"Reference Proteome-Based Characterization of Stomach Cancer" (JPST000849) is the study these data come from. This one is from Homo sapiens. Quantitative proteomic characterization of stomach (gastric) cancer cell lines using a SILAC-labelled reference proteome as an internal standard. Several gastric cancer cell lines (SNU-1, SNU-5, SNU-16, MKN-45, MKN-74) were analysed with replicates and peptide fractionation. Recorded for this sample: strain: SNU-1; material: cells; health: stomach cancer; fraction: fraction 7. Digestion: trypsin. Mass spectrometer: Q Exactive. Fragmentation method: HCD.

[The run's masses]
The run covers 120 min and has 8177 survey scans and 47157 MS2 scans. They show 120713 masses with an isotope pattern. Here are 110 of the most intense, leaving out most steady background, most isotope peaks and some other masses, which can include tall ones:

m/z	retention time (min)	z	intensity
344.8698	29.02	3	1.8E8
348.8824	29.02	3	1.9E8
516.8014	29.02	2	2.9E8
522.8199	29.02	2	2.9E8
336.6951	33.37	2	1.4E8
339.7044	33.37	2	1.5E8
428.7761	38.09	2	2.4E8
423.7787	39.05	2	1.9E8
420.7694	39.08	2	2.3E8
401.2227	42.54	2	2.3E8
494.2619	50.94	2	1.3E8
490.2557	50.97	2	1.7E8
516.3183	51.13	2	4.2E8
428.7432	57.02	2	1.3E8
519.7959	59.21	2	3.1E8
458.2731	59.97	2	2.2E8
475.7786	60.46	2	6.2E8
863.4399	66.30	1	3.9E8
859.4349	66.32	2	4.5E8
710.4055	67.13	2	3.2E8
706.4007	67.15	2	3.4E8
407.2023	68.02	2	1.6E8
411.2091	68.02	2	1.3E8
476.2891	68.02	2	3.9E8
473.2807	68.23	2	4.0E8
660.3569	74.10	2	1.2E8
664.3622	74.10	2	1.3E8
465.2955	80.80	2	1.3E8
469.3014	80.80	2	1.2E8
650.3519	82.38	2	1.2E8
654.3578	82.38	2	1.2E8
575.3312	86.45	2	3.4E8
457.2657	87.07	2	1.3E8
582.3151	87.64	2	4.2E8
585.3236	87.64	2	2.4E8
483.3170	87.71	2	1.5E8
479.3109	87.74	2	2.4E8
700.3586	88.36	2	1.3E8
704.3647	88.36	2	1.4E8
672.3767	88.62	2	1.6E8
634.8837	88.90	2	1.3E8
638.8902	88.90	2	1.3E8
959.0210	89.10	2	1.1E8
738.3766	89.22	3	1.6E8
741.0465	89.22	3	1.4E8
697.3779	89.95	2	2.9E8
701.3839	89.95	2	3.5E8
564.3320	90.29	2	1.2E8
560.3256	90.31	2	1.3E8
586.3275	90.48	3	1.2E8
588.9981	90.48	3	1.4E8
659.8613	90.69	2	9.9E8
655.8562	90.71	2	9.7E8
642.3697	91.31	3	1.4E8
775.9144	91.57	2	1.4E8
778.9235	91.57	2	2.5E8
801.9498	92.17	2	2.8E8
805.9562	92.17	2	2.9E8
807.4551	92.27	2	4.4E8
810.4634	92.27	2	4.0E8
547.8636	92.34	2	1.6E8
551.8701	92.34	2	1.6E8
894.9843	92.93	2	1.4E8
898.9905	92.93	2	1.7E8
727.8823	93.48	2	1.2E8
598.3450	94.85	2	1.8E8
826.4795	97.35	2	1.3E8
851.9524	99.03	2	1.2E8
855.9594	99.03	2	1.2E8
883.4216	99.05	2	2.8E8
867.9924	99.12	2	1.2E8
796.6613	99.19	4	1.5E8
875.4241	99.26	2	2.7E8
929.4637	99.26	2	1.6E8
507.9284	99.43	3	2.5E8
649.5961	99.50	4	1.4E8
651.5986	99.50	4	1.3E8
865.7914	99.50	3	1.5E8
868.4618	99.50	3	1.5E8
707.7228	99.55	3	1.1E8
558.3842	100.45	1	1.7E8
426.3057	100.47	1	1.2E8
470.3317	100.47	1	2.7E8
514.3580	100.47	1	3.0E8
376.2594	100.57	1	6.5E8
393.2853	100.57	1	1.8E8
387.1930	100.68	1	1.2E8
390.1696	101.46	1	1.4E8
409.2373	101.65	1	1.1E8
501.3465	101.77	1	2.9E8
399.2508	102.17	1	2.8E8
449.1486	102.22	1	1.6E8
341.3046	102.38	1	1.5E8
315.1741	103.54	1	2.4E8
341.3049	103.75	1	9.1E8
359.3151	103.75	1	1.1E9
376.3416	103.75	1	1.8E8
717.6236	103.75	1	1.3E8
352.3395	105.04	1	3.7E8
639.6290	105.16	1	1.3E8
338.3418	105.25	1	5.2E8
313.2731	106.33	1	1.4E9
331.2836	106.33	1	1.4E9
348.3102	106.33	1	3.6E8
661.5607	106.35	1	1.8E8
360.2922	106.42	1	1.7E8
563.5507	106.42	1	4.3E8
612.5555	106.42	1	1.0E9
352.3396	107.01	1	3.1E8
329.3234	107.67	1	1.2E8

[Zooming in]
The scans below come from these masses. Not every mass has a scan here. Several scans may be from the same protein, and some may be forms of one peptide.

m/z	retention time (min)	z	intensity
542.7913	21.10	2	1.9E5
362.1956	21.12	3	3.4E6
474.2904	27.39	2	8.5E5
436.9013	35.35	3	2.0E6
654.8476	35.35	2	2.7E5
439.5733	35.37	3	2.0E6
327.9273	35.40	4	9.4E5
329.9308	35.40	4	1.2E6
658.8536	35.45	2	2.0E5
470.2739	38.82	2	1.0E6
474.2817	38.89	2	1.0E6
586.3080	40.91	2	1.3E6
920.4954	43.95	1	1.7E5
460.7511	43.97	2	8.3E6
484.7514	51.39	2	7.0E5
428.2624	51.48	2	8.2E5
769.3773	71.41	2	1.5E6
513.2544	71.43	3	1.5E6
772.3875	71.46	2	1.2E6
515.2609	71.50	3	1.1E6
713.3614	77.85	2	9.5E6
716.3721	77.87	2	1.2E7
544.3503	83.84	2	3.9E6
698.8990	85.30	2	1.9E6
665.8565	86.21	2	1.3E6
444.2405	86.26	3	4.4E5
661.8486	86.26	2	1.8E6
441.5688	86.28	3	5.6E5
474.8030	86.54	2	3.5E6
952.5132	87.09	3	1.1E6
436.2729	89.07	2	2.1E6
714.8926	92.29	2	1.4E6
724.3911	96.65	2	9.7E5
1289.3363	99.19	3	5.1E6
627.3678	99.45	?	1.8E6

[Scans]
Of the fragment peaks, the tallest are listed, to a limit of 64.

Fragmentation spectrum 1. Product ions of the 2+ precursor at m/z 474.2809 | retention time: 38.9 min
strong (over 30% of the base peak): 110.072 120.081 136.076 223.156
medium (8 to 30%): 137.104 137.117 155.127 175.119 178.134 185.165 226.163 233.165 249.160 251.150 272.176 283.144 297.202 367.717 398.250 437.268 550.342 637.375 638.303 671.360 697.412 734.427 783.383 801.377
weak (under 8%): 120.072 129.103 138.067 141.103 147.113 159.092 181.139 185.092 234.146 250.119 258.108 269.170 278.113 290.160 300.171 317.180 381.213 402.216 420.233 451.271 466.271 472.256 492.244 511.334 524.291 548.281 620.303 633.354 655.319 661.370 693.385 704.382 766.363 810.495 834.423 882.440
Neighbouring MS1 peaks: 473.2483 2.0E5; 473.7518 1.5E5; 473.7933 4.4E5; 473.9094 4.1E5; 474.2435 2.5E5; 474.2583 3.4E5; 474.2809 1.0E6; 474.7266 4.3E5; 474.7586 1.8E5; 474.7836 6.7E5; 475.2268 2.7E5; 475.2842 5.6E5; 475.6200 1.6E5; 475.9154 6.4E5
Matched peaks:
155.127 y1 +K(+8.01)
226.163 y2 +A
297.202 y3 +A
398.250 y4 +T
511.334 y5 +I
697.412 y6 +W
810.495 y7 +I
251.150 b2 +HI
137.117 y1-18
633.354 b5-18
317.180 b5-18(2+)
704.382 b6-18
223.156 a2
472.256 internal-WITA
110.072 imm(H)
159.092 imm(W)
Call: HIWITAAK(+8.01)
ID confidence: confident
Not ruled out: none close

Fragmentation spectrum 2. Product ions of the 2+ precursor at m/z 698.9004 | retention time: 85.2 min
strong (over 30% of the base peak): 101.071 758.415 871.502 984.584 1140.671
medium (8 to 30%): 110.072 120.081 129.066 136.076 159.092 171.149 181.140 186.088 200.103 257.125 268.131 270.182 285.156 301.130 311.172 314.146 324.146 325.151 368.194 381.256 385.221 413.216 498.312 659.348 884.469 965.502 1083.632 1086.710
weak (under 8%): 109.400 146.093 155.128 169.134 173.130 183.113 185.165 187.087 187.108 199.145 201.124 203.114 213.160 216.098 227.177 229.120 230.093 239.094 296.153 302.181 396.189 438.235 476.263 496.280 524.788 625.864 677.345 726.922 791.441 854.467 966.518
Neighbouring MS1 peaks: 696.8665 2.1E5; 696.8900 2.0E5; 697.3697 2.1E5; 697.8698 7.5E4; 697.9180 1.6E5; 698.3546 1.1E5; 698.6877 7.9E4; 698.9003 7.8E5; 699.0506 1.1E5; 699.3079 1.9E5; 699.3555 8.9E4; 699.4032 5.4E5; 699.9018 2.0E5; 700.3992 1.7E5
Matched peaks:
181.140 y1 +R(+6.02)
381.256 y3 +VT
496.280 y4 +D
659.348 y5 +Y
758.415 y6 +V
871.502 y7 +L
984.584 y8 +I
1140.671 y10 +GV
129.066 b2 +GA
257.125 b3 +Q
314.146 b4 +G
413.216 b5 +V
854.467 y7-17
625.864 y11-18(2+)
396.189 b5-17
101.071 a2
385.221 a5
173.130 internal-VT-28
183.113 internal-VT-18
185.165 internal-VI-28
186.088 internal-QG
200.103 internal-AQ
201.124 internal-VT
213.160 internal-VI
227.177 internal-IL
270.182 internal-GVI
285.156 internal-QGV
136.076 imm(Y)
Call: GAQGVILVYDVTR(+6.02)
ID confidence: confident
Not ruled out: none close

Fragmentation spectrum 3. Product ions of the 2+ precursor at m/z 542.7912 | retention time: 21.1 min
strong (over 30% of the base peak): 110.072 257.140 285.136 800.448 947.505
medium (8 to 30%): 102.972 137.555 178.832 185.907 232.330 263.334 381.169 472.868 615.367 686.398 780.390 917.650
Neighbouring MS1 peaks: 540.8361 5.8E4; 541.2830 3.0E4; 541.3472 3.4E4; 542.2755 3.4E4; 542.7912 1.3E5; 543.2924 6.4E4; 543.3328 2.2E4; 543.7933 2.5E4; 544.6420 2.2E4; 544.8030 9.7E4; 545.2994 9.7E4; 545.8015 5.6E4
Matched peaks:
615.367 y5
686.398 y6 +A
800.448 y7 +N
947.505 y8 +F
285.136 b2 +HF
381.169 b3-18
257.140 a2
110.072 imm(H)
Call: HFNAPSHIR(+6.02)
ID confidence: confident
Not ruled out: none close

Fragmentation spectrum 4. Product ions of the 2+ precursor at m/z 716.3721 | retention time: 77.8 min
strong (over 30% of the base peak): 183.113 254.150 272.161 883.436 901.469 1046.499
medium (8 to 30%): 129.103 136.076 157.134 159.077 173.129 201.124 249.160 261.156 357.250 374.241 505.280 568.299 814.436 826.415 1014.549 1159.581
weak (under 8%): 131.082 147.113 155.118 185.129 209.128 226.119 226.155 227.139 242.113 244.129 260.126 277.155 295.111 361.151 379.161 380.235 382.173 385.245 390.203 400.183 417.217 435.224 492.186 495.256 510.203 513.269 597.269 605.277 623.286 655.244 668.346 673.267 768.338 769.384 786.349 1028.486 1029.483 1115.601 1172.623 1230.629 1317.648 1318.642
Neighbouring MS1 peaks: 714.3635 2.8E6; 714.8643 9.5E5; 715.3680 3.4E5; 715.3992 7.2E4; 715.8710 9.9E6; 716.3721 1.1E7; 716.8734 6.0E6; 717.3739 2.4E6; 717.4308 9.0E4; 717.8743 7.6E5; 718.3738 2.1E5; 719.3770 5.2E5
Matched peaks:
380.235 y3 +QAR(+6.02)
568.299 y5 +GM
814.436 y7 +VF
901.469 y8 +S
1014.549 y9 +L
1115.601 y10 +T
1172.623 y11 +G
159.077 b2 +TG
260.126 b3 +T
242.113 b3-18
400.183 b5-18
513.269 b6-18
131.082 a2
Call: TGTGTLSVFGMQAR(+6.02)
ID confidence: probable
Not ruled out: none close
Probably mixed in: LSAIYGGTYMLNK (2+, m/z 715.87): y1 147.113, b2 201.124, y2 261.156, b3 272.161, y3 374.241, b4 385.245, y4 505.280, y5 668.346, y7 826.415, y8 883.436, y9 1046.499, y10 1159.581, y11 1230.629, y12 1317.648

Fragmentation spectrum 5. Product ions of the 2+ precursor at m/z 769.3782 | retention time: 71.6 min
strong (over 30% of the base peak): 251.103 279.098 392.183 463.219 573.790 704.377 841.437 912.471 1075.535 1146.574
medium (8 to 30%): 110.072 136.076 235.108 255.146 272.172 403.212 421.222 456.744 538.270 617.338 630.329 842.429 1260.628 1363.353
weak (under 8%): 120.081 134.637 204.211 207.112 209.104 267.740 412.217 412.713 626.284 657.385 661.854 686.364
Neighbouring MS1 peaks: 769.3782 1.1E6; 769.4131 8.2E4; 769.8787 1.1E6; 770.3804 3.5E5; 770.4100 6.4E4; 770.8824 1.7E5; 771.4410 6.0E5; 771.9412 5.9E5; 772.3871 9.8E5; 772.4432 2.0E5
Matched peaks:
272.172 y2 +PR
403.212 y3 +M
617.338 y5 +TI
704.377 y6 +S
841.437 y7 +H
421.222 y7(2+)
912.471 y8 +A
456.744 y8(2+)
1075.535 y9 +Y
538.270 y9(2+)
1146.574 y10 +A
573.790 y10(2+)
630.329 y11(2+) +I
279.098 b2 +DY
392.183 b3 +I
463.219 b4 +A
626.284 b5 +Y
255.146 y2-17
686.364 y6-18
412.217 y7-18(2+)
251.103 a2
207.112 internal-AY-28
209.104 internal-AH
235.108 internal-AY
110.072 imm(H)
136.076 imm(Y)
Call: DYIAYAHSTIMPR
ID confidence: confident
Not ruled out: none close

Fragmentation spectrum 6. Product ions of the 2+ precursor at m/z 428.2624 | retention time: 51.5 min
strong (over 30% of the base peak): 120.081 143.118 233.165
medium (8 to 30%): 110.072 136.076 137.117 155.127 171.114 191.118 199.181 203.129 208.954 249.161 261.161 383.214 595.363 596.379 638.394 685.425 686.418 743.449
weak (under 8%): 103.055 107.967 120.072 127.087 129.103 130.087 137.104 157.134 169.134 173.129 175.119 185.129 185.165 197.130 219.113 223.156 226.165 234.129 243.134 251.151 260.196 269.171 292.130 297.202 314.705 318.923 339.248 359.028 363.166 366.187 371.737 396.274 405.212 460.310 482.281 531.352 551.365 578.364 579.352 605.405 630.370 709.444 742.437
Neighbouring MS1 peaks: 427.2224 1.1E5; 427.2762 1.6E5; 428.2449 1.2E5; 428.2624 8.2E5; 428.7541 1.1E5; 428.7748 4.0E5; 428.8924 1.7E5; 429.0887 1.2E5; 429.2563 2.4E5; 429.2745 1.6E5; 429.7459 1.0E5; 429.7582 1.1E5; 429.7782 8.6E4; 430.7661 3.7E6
Matched peaks:
155.127 y1 +K(+8.01)
269.171 y2 +N
383.214 y3 +N
482.281 y4 +V
595.363 y5 +L
742.437 y6 +F
261.161 b2 +LF
137.117 y1-18
366.187 y3-17
233.165 a2
120.081 imm(F)
Call: LFLVNNK(+8.01)
ID confidence: confident
Not ruled out: none close

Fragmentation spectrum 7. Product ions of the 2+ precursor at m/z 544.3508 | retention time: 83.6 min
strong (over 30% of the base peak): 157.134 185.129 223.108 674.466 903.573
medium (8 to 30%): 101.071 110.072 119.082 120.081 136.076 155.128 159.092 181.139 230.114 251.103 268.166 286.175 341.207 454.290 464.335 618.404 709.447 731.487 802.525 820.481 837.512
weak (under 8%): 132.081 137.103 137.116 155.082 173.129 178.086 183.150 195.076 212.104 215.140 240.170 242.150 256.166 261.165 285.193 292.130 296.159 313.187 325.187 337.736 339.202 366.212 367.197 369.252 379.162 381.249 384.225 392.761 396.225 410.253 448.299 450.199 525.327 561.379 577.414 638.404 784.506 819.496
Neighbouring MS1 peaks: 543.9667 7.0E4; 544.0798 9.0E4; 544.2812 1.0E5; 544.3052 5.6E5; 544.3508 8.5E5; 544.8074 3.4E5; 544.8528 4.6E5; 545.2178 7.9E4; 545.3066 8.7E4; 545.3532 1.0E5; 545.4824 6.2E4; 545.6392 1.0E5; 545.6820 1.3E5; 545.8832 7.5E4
Matched peaks:
181.139 y1 +R(+6.02)
448.299 y4 +AVP
561.379 y5 +L
618.404 y6 +G
731.487 y7 +L
802.525 y8 +A
903.573 y9 +T
185.129 b2 +AL
286.175 b3 +T
261.165 y2-17
268.166 b3-18
339.202 b4-18
157.134 a2
242.150 internal-ALG
381.249 internal-LAVP
Call: ALTALGLAVPR(+6.02)
ID confidence: confident
Not ruled out: none close

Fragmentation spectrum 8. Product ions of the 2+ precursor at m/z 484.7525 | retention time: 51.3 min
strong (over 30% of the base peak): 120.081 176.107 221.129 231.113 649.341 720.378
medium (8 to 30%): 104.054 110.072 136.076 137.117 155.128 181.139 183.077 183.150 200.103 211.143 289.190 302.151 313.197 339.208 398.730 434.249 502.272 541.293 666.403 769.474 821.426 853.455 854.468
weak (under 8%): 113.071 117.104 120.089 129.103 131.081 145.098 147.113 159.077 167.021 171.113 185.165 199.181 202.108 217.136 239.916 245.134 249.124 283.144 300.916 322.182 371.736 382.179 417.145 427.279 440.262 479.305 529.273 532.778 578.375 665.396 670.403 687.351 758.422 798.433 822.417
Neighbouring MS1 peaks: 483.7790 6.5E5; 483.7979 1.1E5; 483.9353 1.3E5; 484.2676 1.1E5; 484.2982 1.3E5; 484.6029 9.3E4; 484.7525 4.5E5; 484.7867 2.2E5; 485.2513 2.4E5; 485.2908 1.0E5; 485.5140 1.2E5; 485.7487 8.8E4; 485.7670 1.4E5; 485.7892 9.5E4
Matched peaks:
181.139 y1 +R(+6.02)
339.208 y3 +AS
502.272 y4 +Y
649.341 y5 +F
720.378 y6 +A
821.426 y7 +T
249.124 b2 +FT
322.182 y3-17
231.113 b2-18
302.151 b3-18
221.129 a2
131.081 internal-AS-28
159.077 internal-AS
382.179 internal-AFY
120.081 imm(F)
136.076 imm(Y)
Call: FTAFYASR(+6.02)
ID confidence: confident
Not ruled out: none close

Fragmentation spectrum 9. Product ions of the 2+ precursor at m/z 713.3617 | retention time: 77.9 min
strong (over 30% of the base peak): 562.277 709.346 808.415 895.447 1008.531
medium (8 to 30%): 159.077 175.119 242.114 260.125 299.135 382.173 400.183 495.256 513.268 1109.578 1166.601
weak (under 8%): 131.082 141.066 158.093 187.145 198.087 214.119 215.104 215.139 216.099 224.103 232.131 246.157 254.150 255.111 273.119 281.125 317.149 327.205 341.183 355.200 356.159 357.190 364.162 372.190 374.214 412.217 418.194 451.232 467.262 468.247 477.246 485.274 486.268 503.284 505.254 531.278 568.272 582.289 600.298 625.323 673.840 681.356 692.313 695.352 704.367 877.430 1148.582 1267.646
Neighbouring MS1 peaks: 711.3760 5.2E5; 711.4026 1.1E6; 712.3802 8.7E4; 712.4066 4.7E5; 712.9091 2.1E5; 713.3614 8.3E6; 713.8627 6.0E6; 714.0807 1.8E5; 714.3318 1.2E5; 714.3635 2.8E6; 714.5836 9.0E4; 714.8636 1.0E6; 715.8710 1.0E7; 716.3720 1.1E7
Against scan 4, the neutral mass is about 6.02 Da lighter. Recurring here: scan 4's b2 and b3. Moved by the same mass: that scan's y3 to 374.214, y5 to 562.277, y7 to 808.415, y8 to 895.447, y9 to 1008.531.
Matched peaks:
175.119 y1 +R
246.157 y2 +A
374.214 y3 +Q
505.254 y4 +M
562.277 y5 +G
709.346 y6 +F
808.415 y7 +V
895.447 y8 +S
1008.531 y9 +L
1109.578 y10 +T
1166.601 y11 +G
1267.646 y12 +T
159.077 b2 +TG
260.125 b3 +T
317.149 b4 +G
418.194 b5 +T
531.278 b6 +L
158.093 y1-17
357.190 y3-17
692.313 y6-17
877.430 y8-18
1148.582 y11-18
625.323 y12-18(2+)
141.066 b2-18
242.114 b3-18
299.135 b4-18
400.183 b5-18
513.268 b6-18
600.298 b7-18
131.082 a2
232.131 a3
503.284 a6
187.145 internal-TL-28
198.087 internal-GTG-18
215.139 internal-TL
216.099 internal-GTG
Call: TGTGTLSVFGMQAR
ID confidence: confident
Not ruled out: none close

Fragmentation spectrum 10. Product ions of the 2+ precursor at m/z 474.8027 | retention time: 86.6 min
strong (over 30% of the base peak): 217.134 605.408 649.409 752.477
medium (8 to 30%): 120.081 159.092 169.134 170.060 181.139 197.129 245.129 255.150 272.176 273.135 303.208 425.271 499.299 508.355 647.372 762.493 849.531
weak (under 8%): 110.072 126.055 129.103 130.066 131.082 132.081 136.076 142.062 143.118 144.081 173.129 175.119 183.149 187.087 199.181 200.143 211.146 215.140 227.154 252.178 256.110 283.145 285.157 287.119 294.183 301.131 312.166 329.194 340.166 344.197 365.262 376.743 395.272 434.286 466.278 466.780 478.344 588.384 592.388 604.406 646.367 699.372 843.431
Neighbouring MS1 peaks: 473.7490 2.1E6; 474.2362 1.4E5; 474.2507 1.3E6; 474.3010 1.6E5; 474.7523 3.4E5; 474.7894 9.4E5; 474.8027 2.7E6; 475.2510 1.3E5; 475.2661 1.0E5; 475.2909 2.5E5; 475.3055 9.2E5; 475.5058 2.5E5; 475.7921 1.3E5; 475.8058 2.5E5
Matched peaks:
181.139 y1 +R(+6.02)
395.272 y3 +TL
508.355 y4 +L
605.408 y5 +P
303.208 y5(2+)
752.477 y6 +F
376.743 y6(2+)
849.531 y7 +P
425.271 y7(2+)
197.129 b2 +VP
344.197 b3 +F
588.384 y5-17
169.134 a2
183.149 internal-PL-28
211.146 internal-PL
215.140 internal-LT
217.134 internal-PF-28
245.129 internal-PF
120.081 imm(F)
Call: VPFPLTLR(+6.02)
ID confidence: confident
Not ruled out: none close

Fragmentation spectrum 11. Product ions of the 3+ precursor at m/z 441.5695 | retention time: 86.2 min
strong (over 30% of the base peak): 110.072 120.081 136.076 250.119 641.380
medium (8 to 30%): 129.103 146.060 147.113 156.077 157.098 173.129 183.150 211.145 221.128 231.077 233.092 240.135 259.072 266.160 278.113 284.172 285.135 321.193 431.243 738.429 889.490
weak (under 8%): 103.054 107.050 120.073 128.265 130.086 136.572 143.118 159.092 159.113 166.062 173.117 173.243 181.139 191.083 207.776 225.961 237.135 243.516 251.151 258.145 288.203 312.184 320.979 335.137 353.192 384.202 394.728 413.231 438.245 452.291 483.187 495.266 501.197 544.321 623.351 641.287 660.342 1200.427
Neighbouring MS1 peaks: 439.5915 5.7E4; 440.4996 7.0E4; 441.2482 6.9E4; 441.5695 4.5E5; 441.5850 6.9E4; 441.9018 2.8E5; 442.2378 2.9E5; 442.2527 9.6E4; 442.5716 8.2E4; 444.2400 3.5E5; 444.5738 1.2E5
Matched peaks:
147.113 y1 +K
284.172 y2 +H
431.243 y3 +F
544.321 y4 +I
641.380 y5 +P
321.193 y5(2+)
394.728 y6(2+) +F
889.490 y7 +T
278.113 b2 +NY
335.137 b3 +G
129.103 y1-18
130.086 y1-17
266.160 y2-18
413.231 y3-18
250.119 a2
157.098 internal-GV
183.150 internal-PI-28
211.145 internal-PI
240.135 internal-GVT-18
258.145 internal-GVT
285.135 internal-FH
110.072 imm(H)
120.081 imm(F)
136.076 imm(Y)
Call: NYGVTFPIFHK
ID confidence: confident
Not ruled out: none close

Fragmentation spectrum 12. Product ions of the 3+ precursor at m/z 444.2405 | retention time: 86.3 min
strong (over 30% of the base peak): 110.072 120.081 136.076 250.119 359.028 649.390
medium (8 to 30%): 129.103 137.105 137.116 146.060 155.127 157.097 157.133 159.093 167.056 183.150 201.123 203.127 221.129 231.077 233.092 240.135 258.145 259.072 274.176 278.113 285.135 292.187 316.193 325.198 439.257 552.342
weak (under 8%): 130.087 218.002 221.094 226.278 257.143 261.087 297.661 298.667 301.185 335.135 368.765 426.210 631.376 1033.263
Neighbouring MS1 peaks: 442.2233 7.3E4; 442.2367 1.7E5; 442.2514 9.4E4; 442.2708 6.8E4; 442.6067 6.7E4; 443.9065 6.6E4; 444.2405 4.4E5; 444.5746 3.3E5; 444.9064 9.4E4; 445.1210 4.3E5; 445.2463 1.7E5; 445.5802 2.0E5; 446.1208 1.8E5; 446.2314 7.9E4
Relative to scan 11, the neutral mass is about 8.01 Da heavier. The peaks in common include that scan's b2 and b3. Moved by the same mass: scan 11's y1 to 155.127, y2 to 292.187, y3 to 439.257, y4 to 552.342, y5 to 649.390.
Matched peaks:
155.127 y1 +K(+8.01)
292.187 y2 +H
439.257 y3 +F
552.342 y4 +I
649.390 y5 +P
325.198 y5(2+)
278.113 b2 +NY
335.135 b3 +G
137.116 y1-18
274.176 y2-18
261.087 b2-17
250.119 a2
129.103 internal-GV-28
157.097 internal-GV
201.123 internal-VT
221.094 internal-YG
240.135 internal-GVT-18
258.145 internal-GVT
285.135 internal-FH
110.072 imm(H)
120.081 imm(F)
136.076 imm(Y)
Call: NYGVTFPIFHK(+8.01)
ID confidence: confident
Not ruled out: none close

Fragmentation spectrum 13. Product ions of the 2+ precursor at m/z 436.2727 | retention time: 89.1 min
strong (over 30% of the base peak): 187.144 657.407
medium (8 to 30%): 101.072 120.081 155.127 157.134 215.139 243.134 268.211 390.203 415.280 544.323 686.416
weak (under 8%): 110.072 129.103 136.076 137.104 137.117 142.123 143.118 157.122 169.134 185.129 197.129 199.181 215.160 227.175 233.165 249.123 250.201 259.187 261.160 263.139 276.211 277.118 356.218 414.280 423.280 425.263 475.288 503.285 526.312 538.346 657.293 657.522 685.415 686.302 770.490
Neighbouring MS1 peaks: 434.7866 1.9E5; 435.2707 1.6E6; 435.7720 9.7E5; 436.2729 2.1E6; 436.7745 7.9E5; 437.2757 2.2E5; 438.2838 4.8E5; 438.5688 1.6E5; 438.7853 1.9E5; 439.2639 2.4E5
Matched peaks:
155.127 y1 +K(+8.01)
268.211 y2 +L
415.280 y3 +F
544.323 y4 +E
657.407 y5 +L
770.490 y6 +L
215.139 b2 +TL
137.117 y1-18
250.201 y2-18
526.312 y4-18
197.129 b2-18
187.144 a2
199.181 internal-LL-28
227.175 internal-LL
233.165 internal-FL-28
243.134 internal-LE
249.123 internal-EF-28
261.160 internal-FL
277.118 internal-EF
356.218 internal-LLE
390.203 internal-LEF
503.285 internal-LLEF
120.081 imm(F)
Call: TLLEFLK(+8.01)
ID confidence: confident
Not ruled out: none close

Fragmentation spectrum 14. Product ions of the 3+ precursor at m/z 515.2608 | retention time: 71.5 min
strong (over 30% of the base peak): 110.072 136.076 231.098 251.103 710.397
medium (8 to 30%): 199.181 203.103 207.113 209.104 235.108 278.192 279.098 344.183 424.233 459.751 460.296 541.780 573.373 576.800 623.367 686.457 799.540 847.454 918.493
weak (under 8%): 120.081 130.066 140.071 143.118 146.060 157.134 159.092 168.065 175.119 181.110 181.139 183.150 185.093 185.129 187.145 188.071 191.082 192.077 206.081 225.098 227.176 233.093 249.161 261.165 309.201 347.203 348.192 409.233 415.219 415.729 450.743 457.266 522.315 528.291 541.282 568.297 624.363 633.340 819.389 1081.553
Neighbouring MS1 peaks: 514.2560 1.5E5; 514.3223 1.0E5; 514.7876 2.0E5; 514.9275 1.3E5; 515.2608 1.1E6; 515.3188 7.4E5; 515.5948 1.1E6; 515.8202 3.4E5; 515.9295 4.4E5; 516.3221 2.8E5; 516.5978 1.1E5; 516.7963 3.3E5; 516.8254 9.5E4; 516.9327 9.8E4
Against scan 5, the neutral mass is about 6.02 Da heavier. Recurring here: that scan's b2. Moved by the same mass: that scan's y2 to 278.192, y3 to 409.233, y5 to 623.367, y6 to 710.397, y7 to 847.454.
Matched peaks:
181.139 y1 +R(+6.02)
278.192 y2 +P
409.233 y3 +M
522.315 y4 +I
623.367 y5 +T
710.397 y6 +S
847.454 y7 +H
424.233 y7(2+)
918.493 y8 +A
459.751 y8(2+)
1081.553 y9 +Y
541.282 y9(2+)
576.800 y10(2+) +A
633.340 y11(2+) +I
279.098 b2 +DY
261.165 y2-17
450.743 y8-18(2+)
251.103 a2
157.134 internal-IA-28
181.110 internal-AH-28
185.129 internal-IA
207.113 internal-AY-28
209.104 internal-AH
225.098 internal-HS
235.108 internal-AY
348.192 internal-YIA
110.072 imm(H)
136.076 imm(Y)
541.780 y9(2+) iso1
Call: DYIAYAHSTIMPR(+6.02)
ID confidence: confident
Not ruled out: none close

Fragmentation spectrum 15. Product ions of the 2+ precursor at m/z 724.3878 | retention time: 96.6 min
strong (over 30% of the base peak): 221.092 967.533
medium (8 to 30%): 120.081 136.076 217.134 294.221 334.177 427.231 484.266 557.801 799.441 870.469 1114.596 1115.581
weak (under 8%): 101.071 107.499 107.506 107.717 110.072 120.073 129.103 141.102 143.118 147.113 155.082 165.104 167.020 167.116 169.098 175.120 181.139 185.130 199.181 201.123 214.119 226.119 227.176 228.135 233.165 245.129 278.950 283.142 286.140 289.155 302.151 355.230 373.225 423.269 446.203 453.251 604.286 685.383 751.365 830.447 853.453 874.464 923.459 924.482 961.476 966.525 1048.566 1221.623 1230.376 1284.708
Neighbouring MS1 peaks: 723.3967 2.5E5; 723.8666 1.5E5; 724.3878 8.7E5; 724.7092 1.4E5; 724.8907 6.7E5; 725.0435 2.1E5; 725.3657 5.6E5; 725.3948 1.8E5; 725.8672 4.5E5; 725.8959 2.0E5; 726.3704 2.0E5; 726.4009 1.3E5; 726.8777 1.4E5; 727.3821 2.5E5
Matched peaks:
181.139 y1 +R(+6.02)
294.221 y2 +L
423.269 y3 +E
799.441 y6 +NYV
870.469 y7 +A
967.533 y8 +P
484.266 y8(2+)
1114.596 y9 +F
557.801 y9(2+)
1284.708 y11 +GL
221.092 b2 +YG
334.177 b3 +L
853.453 y7-17
427.231 y7-17(2+)
141.102 internal-PA-28
169.098 internal-PA
217.134 internal-FP-28
245.129 internal-FP
283.142 internal-PAN
446.203 internal-PANY
120.081 imm(F)
136.076 imm(Y)
Call: YGLFPANYVELR(+6.02)
ID confidence: confident
Not ruled out: none close

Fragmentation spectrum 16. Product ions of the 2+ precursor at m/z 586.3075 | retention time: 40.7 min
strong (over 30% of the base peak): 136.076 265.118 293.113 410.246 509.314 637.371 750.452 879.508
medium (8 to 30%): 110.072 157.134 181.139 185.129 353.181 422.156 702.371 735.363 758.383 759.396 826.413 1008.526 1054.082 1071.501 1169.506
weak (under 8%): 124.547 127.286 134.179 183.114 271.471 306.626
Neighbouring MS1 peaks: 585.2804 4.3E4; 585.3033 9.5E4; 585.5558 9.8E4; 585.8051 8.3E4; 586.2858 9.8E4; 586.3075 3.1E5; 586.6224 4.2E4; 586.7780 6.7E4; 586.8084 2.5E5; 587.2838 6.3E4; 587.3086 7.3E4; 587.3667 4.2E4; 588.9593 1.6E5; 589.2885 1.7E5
Matched peaks:
181.139 y1 +R(+6.02)
410.246 y4 +TAG
509.314 y5 +V
637.371 y6 +Q
750.452 y7 +L
879.508 y8 +E
293.113 b2 +YE
422.156 b3 +E
265.118 a2
136.076 imm(Y)
Call: YEELQVTAGR(+6.02)
ID confidence: confident
Not ruled out: none close

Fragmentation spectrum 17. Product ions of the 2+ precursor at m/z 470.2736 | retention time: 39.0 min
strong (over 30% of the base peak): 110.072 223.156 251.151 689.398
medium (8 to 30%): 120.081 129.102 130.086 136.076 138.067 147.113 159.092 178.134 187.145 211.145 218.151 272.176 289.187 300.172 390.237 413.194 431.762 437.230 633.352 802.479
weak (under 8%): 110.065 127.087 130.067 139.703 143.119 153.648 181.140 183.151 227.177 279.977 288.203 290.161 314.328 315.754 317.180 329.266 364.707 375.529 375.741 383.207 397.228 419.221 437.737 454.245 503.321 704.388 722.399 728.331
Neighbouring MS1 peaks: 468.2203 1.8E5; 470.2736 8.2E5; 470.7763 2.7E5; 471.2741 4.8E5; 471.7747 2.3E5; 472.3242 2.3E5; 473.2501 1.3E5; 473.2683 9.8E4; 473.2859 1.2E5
Relative to scan 1, this peptide measures about 8.01 Da lighter. Recurring here: scan 1's b2. Moved by the same mass: scan 1's y1 to 147.113, y2 to 218.151, y3 to 289.187, y4 to 390.237, y5 to 503.321.
Matched peaks:
147.113 y1 +K
218.151 y2 +A
289.187 y3 +A
390.237 y4 +T
503.321 y5 +I
689.398 y6 +W
802.479 y7 +I
251.151 b2 +HI
437.230 b3 +W
722.399 b6 +ITA
129.102 y1-18
130.086 y1-17
419.221 b3-18
633.352 b5-18
317.180 b5-18(2+)
704.388 b6-18
223.156 a2
272.176 internal-IW-28
300.172 internal-IW
110.072 imm(H)
159.092 imm(W)
Call: HIWITAAK
ID confidence: confident
Not ruled out: none close

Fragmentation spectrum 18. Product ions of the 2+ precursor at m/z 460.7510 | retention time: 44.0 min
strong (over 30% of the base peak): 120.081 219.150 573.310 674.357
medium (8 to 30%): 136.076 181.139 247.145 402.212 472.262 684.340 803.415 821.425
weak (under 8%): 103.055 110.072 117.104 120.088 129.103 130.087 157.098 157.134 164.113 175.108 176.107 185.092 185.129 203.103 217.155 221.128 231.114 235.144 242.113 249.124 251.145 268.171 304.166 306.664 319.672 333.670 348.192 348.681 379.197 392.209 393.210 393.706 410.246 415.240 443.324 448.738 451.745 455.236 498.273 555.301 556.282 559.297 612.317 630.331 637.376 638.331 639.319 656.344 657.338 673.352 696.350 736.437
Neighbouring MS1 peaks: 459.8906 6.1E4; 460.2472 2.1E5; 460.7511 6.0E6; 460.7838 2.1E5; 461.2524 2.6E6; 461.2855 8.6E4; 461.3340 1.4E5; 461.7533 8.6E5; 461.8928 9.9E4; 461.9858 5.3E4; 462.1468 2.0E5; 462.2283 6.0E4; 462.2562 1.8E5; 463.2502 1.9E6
Matched peaks:
181.139 y1 +R(+6.02)
268.171 y2 +S
415.240 y3 +F
472.262 y4 +G
573.310 y5 +T
674.357 y6 +T
821.425 y7 +F
247.145 b2 +VF
348.192 b3 +T
164.113 y1-17
251.145 y2-17
455.236 y4-17
555.301 y5-18
556.282 y5-17
656.344 y6-18
803.415 y7-18
402.212 y7-18(2+)
219.150 a2
451.745 precursor-18(2+)
175.108 internal-TT-28
185.092 internal-TT-18
203.103 internal-TT
221.128 internal-FT-28
231.114 internal-FT-18
249.124 internal-FT
120.081 imm(F)
Call: VFTTGFSR(+6.02)
ID confidence: confident
Not ruled out: none close

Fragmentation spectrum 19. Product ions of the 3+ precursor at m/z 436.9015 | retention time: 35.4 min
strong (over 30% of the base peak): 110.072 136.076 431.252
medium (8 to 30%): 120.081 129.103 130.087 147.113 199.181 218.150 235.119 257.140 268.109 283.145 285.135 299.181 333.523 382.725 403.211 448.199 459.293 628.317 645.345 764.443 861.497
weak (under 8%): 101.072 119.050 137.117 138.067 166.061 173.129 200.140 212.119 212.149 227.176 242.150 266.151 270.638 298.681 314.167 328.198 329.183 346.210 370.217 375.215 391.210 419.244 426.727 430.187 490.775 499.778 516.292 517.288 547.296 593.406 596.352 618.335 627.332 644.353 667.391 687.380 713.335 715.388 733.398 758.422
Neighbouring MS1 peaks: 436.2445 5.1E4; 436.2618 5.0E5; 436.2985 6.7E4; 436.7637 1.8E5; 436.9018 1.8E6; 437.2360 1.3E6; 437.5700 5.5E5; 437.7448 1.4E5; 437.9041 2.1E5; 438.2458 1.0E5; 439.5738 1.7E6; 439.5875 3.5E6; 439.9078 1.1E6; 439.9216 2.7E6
Matched peaks:
147.113 y1 +K
218.150 y2 +A
346.210 y3 +Q
459.293 y4 +L
596.352 y5 +H
298.681 y5(2+)
667.391 y6 +A
764.443 y7 +P
382.725 y7(2+)
861.497 y8 +P
431.252 y8(2+)
499.778 y9(2+) +H
333.523 y9(3+)
448.199 b3 +YFH
713.335 b6 +PPA
129.103 y1-18
130.087 y1-17
200.140 y2-18
328.198 y3-18
329.183 y3-17
430.187 b3-18
283.145 a2
235.119 internal-HP
242.150 internal-LQ
257.140 internal-FH-28
266.151 internal-PPA
285.135 internal-FH
403.211 internal-HPPA
419.244 internal-PAHL
516.292 internal-PPAHL
547.296 internal-PAHLQ
618.335 internal-PAHLQA
644.353 internal-PPAHLQ
101.072 imm(Q)
110.072 imm(H)
120.081 imm(F)
136.076 imm(Y)
Call: YFHPPAHLQAK
ID confidence: confident
Not ruled out: none close

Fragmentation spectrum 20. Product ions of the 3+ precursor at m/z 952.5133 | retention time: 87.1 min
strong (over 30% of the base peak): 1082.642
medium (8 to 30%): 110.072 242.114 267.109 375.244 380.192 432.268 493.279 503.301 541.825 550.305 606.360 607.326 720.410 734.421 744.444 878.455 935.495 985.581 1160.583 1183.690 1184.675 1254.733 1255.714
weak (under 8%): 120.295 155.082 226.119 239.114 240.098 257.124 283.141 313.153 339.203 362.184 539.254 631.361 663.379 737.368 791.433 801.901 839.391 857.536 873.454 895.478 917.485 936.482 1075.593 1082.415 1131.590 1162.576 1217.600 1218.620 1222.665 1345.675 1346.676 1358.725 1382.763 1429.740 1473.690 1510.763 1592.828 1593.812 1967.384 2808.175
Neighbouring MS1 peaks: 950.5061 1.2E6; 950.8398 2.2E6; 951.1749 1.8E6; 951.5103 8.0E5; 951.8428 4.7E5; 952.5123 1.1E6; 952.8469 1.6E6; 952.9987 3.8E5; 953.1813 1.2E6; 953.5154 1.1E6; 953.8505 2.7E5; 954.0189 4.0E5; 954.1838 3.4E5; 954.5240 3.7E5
Matched peaks:
375.244 y3 +PPR(+6.02)
432.268 y4 +G
503.301 y5 +A
631.361 y6 +Q
744.444 y7 +L
857.536 y8 +L
985.581 y10 +GA
1082.642 y11 +P
541.825 y11(2+)
1183.690 y12 +T
1254.733 y13 +A
1382.763 y14 +Q
267.109 b2 +HE
380.192 b3 +L
493.279 b4 +L
606.360 b5 +L
663.379 b6 +G
734.421 b7 +A
791.433 b8 +G
935.495 b10 +SG
1160.583 b13 +PGA
1345.675 b15 +GQ
737.368 b16(2+) +Q
362.184 b3-18
917.485 b10-18
878.455 b19-18(2+)
239.114 a2
155.082 internal-GP
226.119 internal-PGA
242.114 internal-SGP
257.124 internal-QQ
283.141 internal-GPGA
339.203 internal-PGAL
539.254 internal-PGAGQQ
110.072 imm(H)
1346.676 b15 iso1
Call: HELLLGAGSGPGAGQQQATPGALLQAGPPR(+6.02)
ID confidence: confident
Not ruled out: none close

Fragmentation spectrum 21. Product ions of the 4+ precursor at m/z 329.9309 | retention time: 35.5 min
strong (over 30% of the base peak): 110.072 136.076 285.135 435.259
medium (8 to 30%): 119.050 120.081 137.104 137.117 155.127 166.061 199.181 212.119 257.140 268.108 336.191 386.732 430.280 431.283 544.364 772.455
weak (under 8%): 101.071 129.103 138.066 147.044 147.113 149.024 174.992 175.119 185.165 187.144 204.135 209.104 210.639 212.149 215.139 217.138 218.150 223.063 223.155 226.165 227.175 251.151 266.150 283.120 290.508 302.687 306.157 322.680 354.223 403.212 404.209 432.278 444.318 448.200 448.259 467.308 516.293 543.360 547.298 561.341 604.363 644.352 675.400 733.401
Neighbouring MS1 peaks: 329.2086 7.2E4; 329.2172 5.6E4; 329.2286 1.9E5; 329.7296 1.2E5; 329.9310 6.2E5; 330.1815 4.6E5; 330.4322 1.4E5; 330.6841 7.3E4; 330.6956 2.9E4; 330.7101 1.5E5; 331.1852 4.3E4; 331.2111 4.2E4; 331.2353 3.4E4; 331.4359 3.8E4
Compared with scan 19, the neutral mass is about 8.01 Da heavier. The peaks in common include scan 19's b3. Moved by the same mass: that scan's y1 to 155.127, y2 to 226.165, y3 to 354.223, y4 to 467.308, y5 to 604.363.
Matched peaks:
155.127 y1 +K(+8.01)
226.165 y2 +A
354.223 y3 +Q
467.308 y4 +L
604.363 y5 +H
302.687 y5(2+)
675.400 y6 +A
772.455 y7 +P
386.732 y7(2+)
435.259 y8(2+) +P
290.508 y8(3+)
336.191 y9(3+) +H
448.200 b3 +YFH
137.117 y1-18
209.104 internal-AH
223.155 internal-HL-28
251.151 internal-HL
257.140 internal-FH-28
266.150 internal-PPA
285.135 internal-FH
306.157 internal-PAH
403.212 internal-HPPA
516.293 internal-PPAHL
547.298 internal-PAHLQ
644.352 internal-PPAHLQ
101.071 imm(Q)
110.072 imm(H)
120.081 imm(F)
136.076 imm(Y)
Call: YFHPPAHLQAK(+8.01)
ID confidence: confident
Not ruled out: none close

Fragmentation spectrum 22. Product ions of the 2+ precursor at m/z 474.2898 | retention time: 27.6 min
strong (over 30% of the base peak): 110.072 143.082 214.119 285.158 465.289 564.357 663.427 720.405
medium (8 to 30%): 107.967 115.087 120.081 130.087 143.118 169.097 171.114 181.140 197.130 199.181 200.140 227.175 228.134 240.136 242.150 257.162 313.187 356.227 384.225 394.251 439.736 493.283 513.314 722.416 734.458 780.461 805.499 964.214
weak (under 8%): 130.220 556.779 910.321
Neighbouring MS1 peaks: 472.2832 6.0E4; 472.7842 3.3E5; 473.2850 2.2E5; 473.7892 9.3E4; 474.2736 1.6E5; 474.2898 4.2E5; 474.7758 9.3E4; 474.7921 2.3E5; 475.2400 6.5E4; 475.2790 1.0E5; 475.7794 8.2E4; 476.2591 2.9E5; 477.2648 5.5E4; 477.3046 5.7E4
Matched peaks:
181.140 y1 +R(+6.02)
394.251 y4 +AAA
465.289 y5 +A
564.357 y6 +V
663.427 y7 +V
734.458 y8 +A
805.499 y9 +A
143.082 b2 +AA
214.119 b3 +A
285.158 b4 +A
384.225 b5 +V
115.087 a2
257.162 a4
143.118 internal-AV-28
171.114 internal-AV
242.150 internal-AAV
313.187 internal-AAAV
Call: AAAAVVAAAAR(+6.02)
ID confidence: confident
Not ruled out: none close

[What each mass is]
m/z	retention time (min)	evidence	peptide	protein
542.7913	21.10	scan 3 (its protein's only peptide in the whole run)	HFNAPSHIR(+6.02)	RPL26 (rests on one peptide)
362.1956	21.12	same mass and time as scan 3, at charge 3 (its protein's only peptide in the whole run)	HFNAPSHIR(+6.02)	RPL26 (rests on one peptide)
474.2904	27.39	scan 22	AAAAVVAAAAR(+6.02)	TRUB1
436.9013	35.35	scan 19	YFHPPAHLQAK	MBNL1 (or a close relative)
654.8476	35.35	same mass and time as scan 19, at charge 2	YFHPPAHLQAK	MBNL1 (or a close relative)
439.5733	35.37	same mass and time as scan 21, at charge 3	YFHPPAHLQAK(+8.01)	MBNL1 (or a close relative)
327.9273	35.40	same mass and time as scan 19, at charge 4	YFHPPAHLQAK	MBNL1 (or a close relative)
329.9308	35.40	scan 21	YFHPPAHLQAK(+8.01)	MBNL1 (or a close relative)
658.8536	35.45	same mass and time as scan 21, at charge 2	YFHPPAHLQAK(+8.01)	MBNL1 (or a close relative)
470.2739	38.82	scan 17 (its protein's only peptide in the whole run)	HIWITAAK	PRPF6 (rests on one peptide)
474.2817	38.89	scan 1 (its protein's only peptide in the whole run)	HIWITAAK(+8.01)	PRPF6 (rests on one peptide)
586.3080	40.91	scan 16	YEELQVTAGR(+6.02)	KRT6A (or a close relative), a contaminant
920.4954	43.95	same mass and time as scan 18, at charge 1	VFTTGFSR(+6.02)	CORO1C (or a close relative)
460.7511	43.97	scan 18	VFTTGFSR(+6.02)	CORO1C (or a close relative)
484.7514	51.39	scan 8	FTAFYASR(+6.02)	CUL1
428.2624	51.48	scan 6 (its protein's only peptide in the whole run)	LFLVNNK(+8.01)	PPP1R7 (rests on one peptide)
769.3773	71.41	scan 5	DYIAYAHSTIMPR	MCM4
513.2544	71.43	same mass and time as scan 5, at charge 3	DYIAYAHSTIMPR	MCM4
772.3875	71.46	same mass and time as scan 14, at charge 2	DYIAYAHSTIMPR(+6.02)	MCM4
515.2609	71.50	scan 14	DYIAYAHSTIMPR(+6.02)	MCM4
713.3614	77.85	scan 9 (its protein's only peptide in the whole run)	TGTGTLSVFGMQAR	TYMS (rests on one peptide)
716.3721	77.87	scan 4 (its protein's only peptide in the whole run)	TGTGTLSVFGMQAR(+6.02)	TYMS (rests on one peptide)
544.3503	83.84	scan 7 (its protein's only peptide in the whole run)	ALTALGLAVPR(+6.02)	AFG2B (rests on one peptide)
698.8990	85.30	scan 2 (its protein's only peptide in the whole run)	GAQGVILVYDVTR(+6.02)	RAB18 (rests on one peptide)
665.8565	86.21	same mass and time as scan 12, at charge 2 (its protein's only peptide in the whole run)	NYGVTFPIFHK(+8.01)	GPX8 (rests on one peptide)
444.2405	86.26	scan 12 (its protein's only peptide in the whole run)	NYGVTFPIFHK(+8.01)	GPX8 (rests on one peptide)
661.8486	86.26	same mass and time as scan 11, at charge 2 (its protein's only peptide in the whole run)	NYGVTFPIFHK	GPX8 (rests on one peptide)
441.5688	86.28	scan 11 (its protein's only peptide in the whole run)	NYGVTFPIFHK	GPX8 (rests on one peptide)
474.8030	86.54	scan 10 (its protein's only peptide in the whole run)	VPFPLTLR(+6.02)	EMC3 (rests on one peptide)
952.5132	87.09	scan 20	HELLLGAGSGPGAGQQQATPGALLQAGPPR(+6.02)	SNRNP40
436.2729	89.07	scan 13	TLLEFLK(+8.01)	EIF2B1
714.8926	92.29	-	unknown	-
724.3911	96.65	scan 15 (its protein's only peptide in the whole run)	YGLFPANYVELR(+6.02)	CTTN (rests on one peptide)
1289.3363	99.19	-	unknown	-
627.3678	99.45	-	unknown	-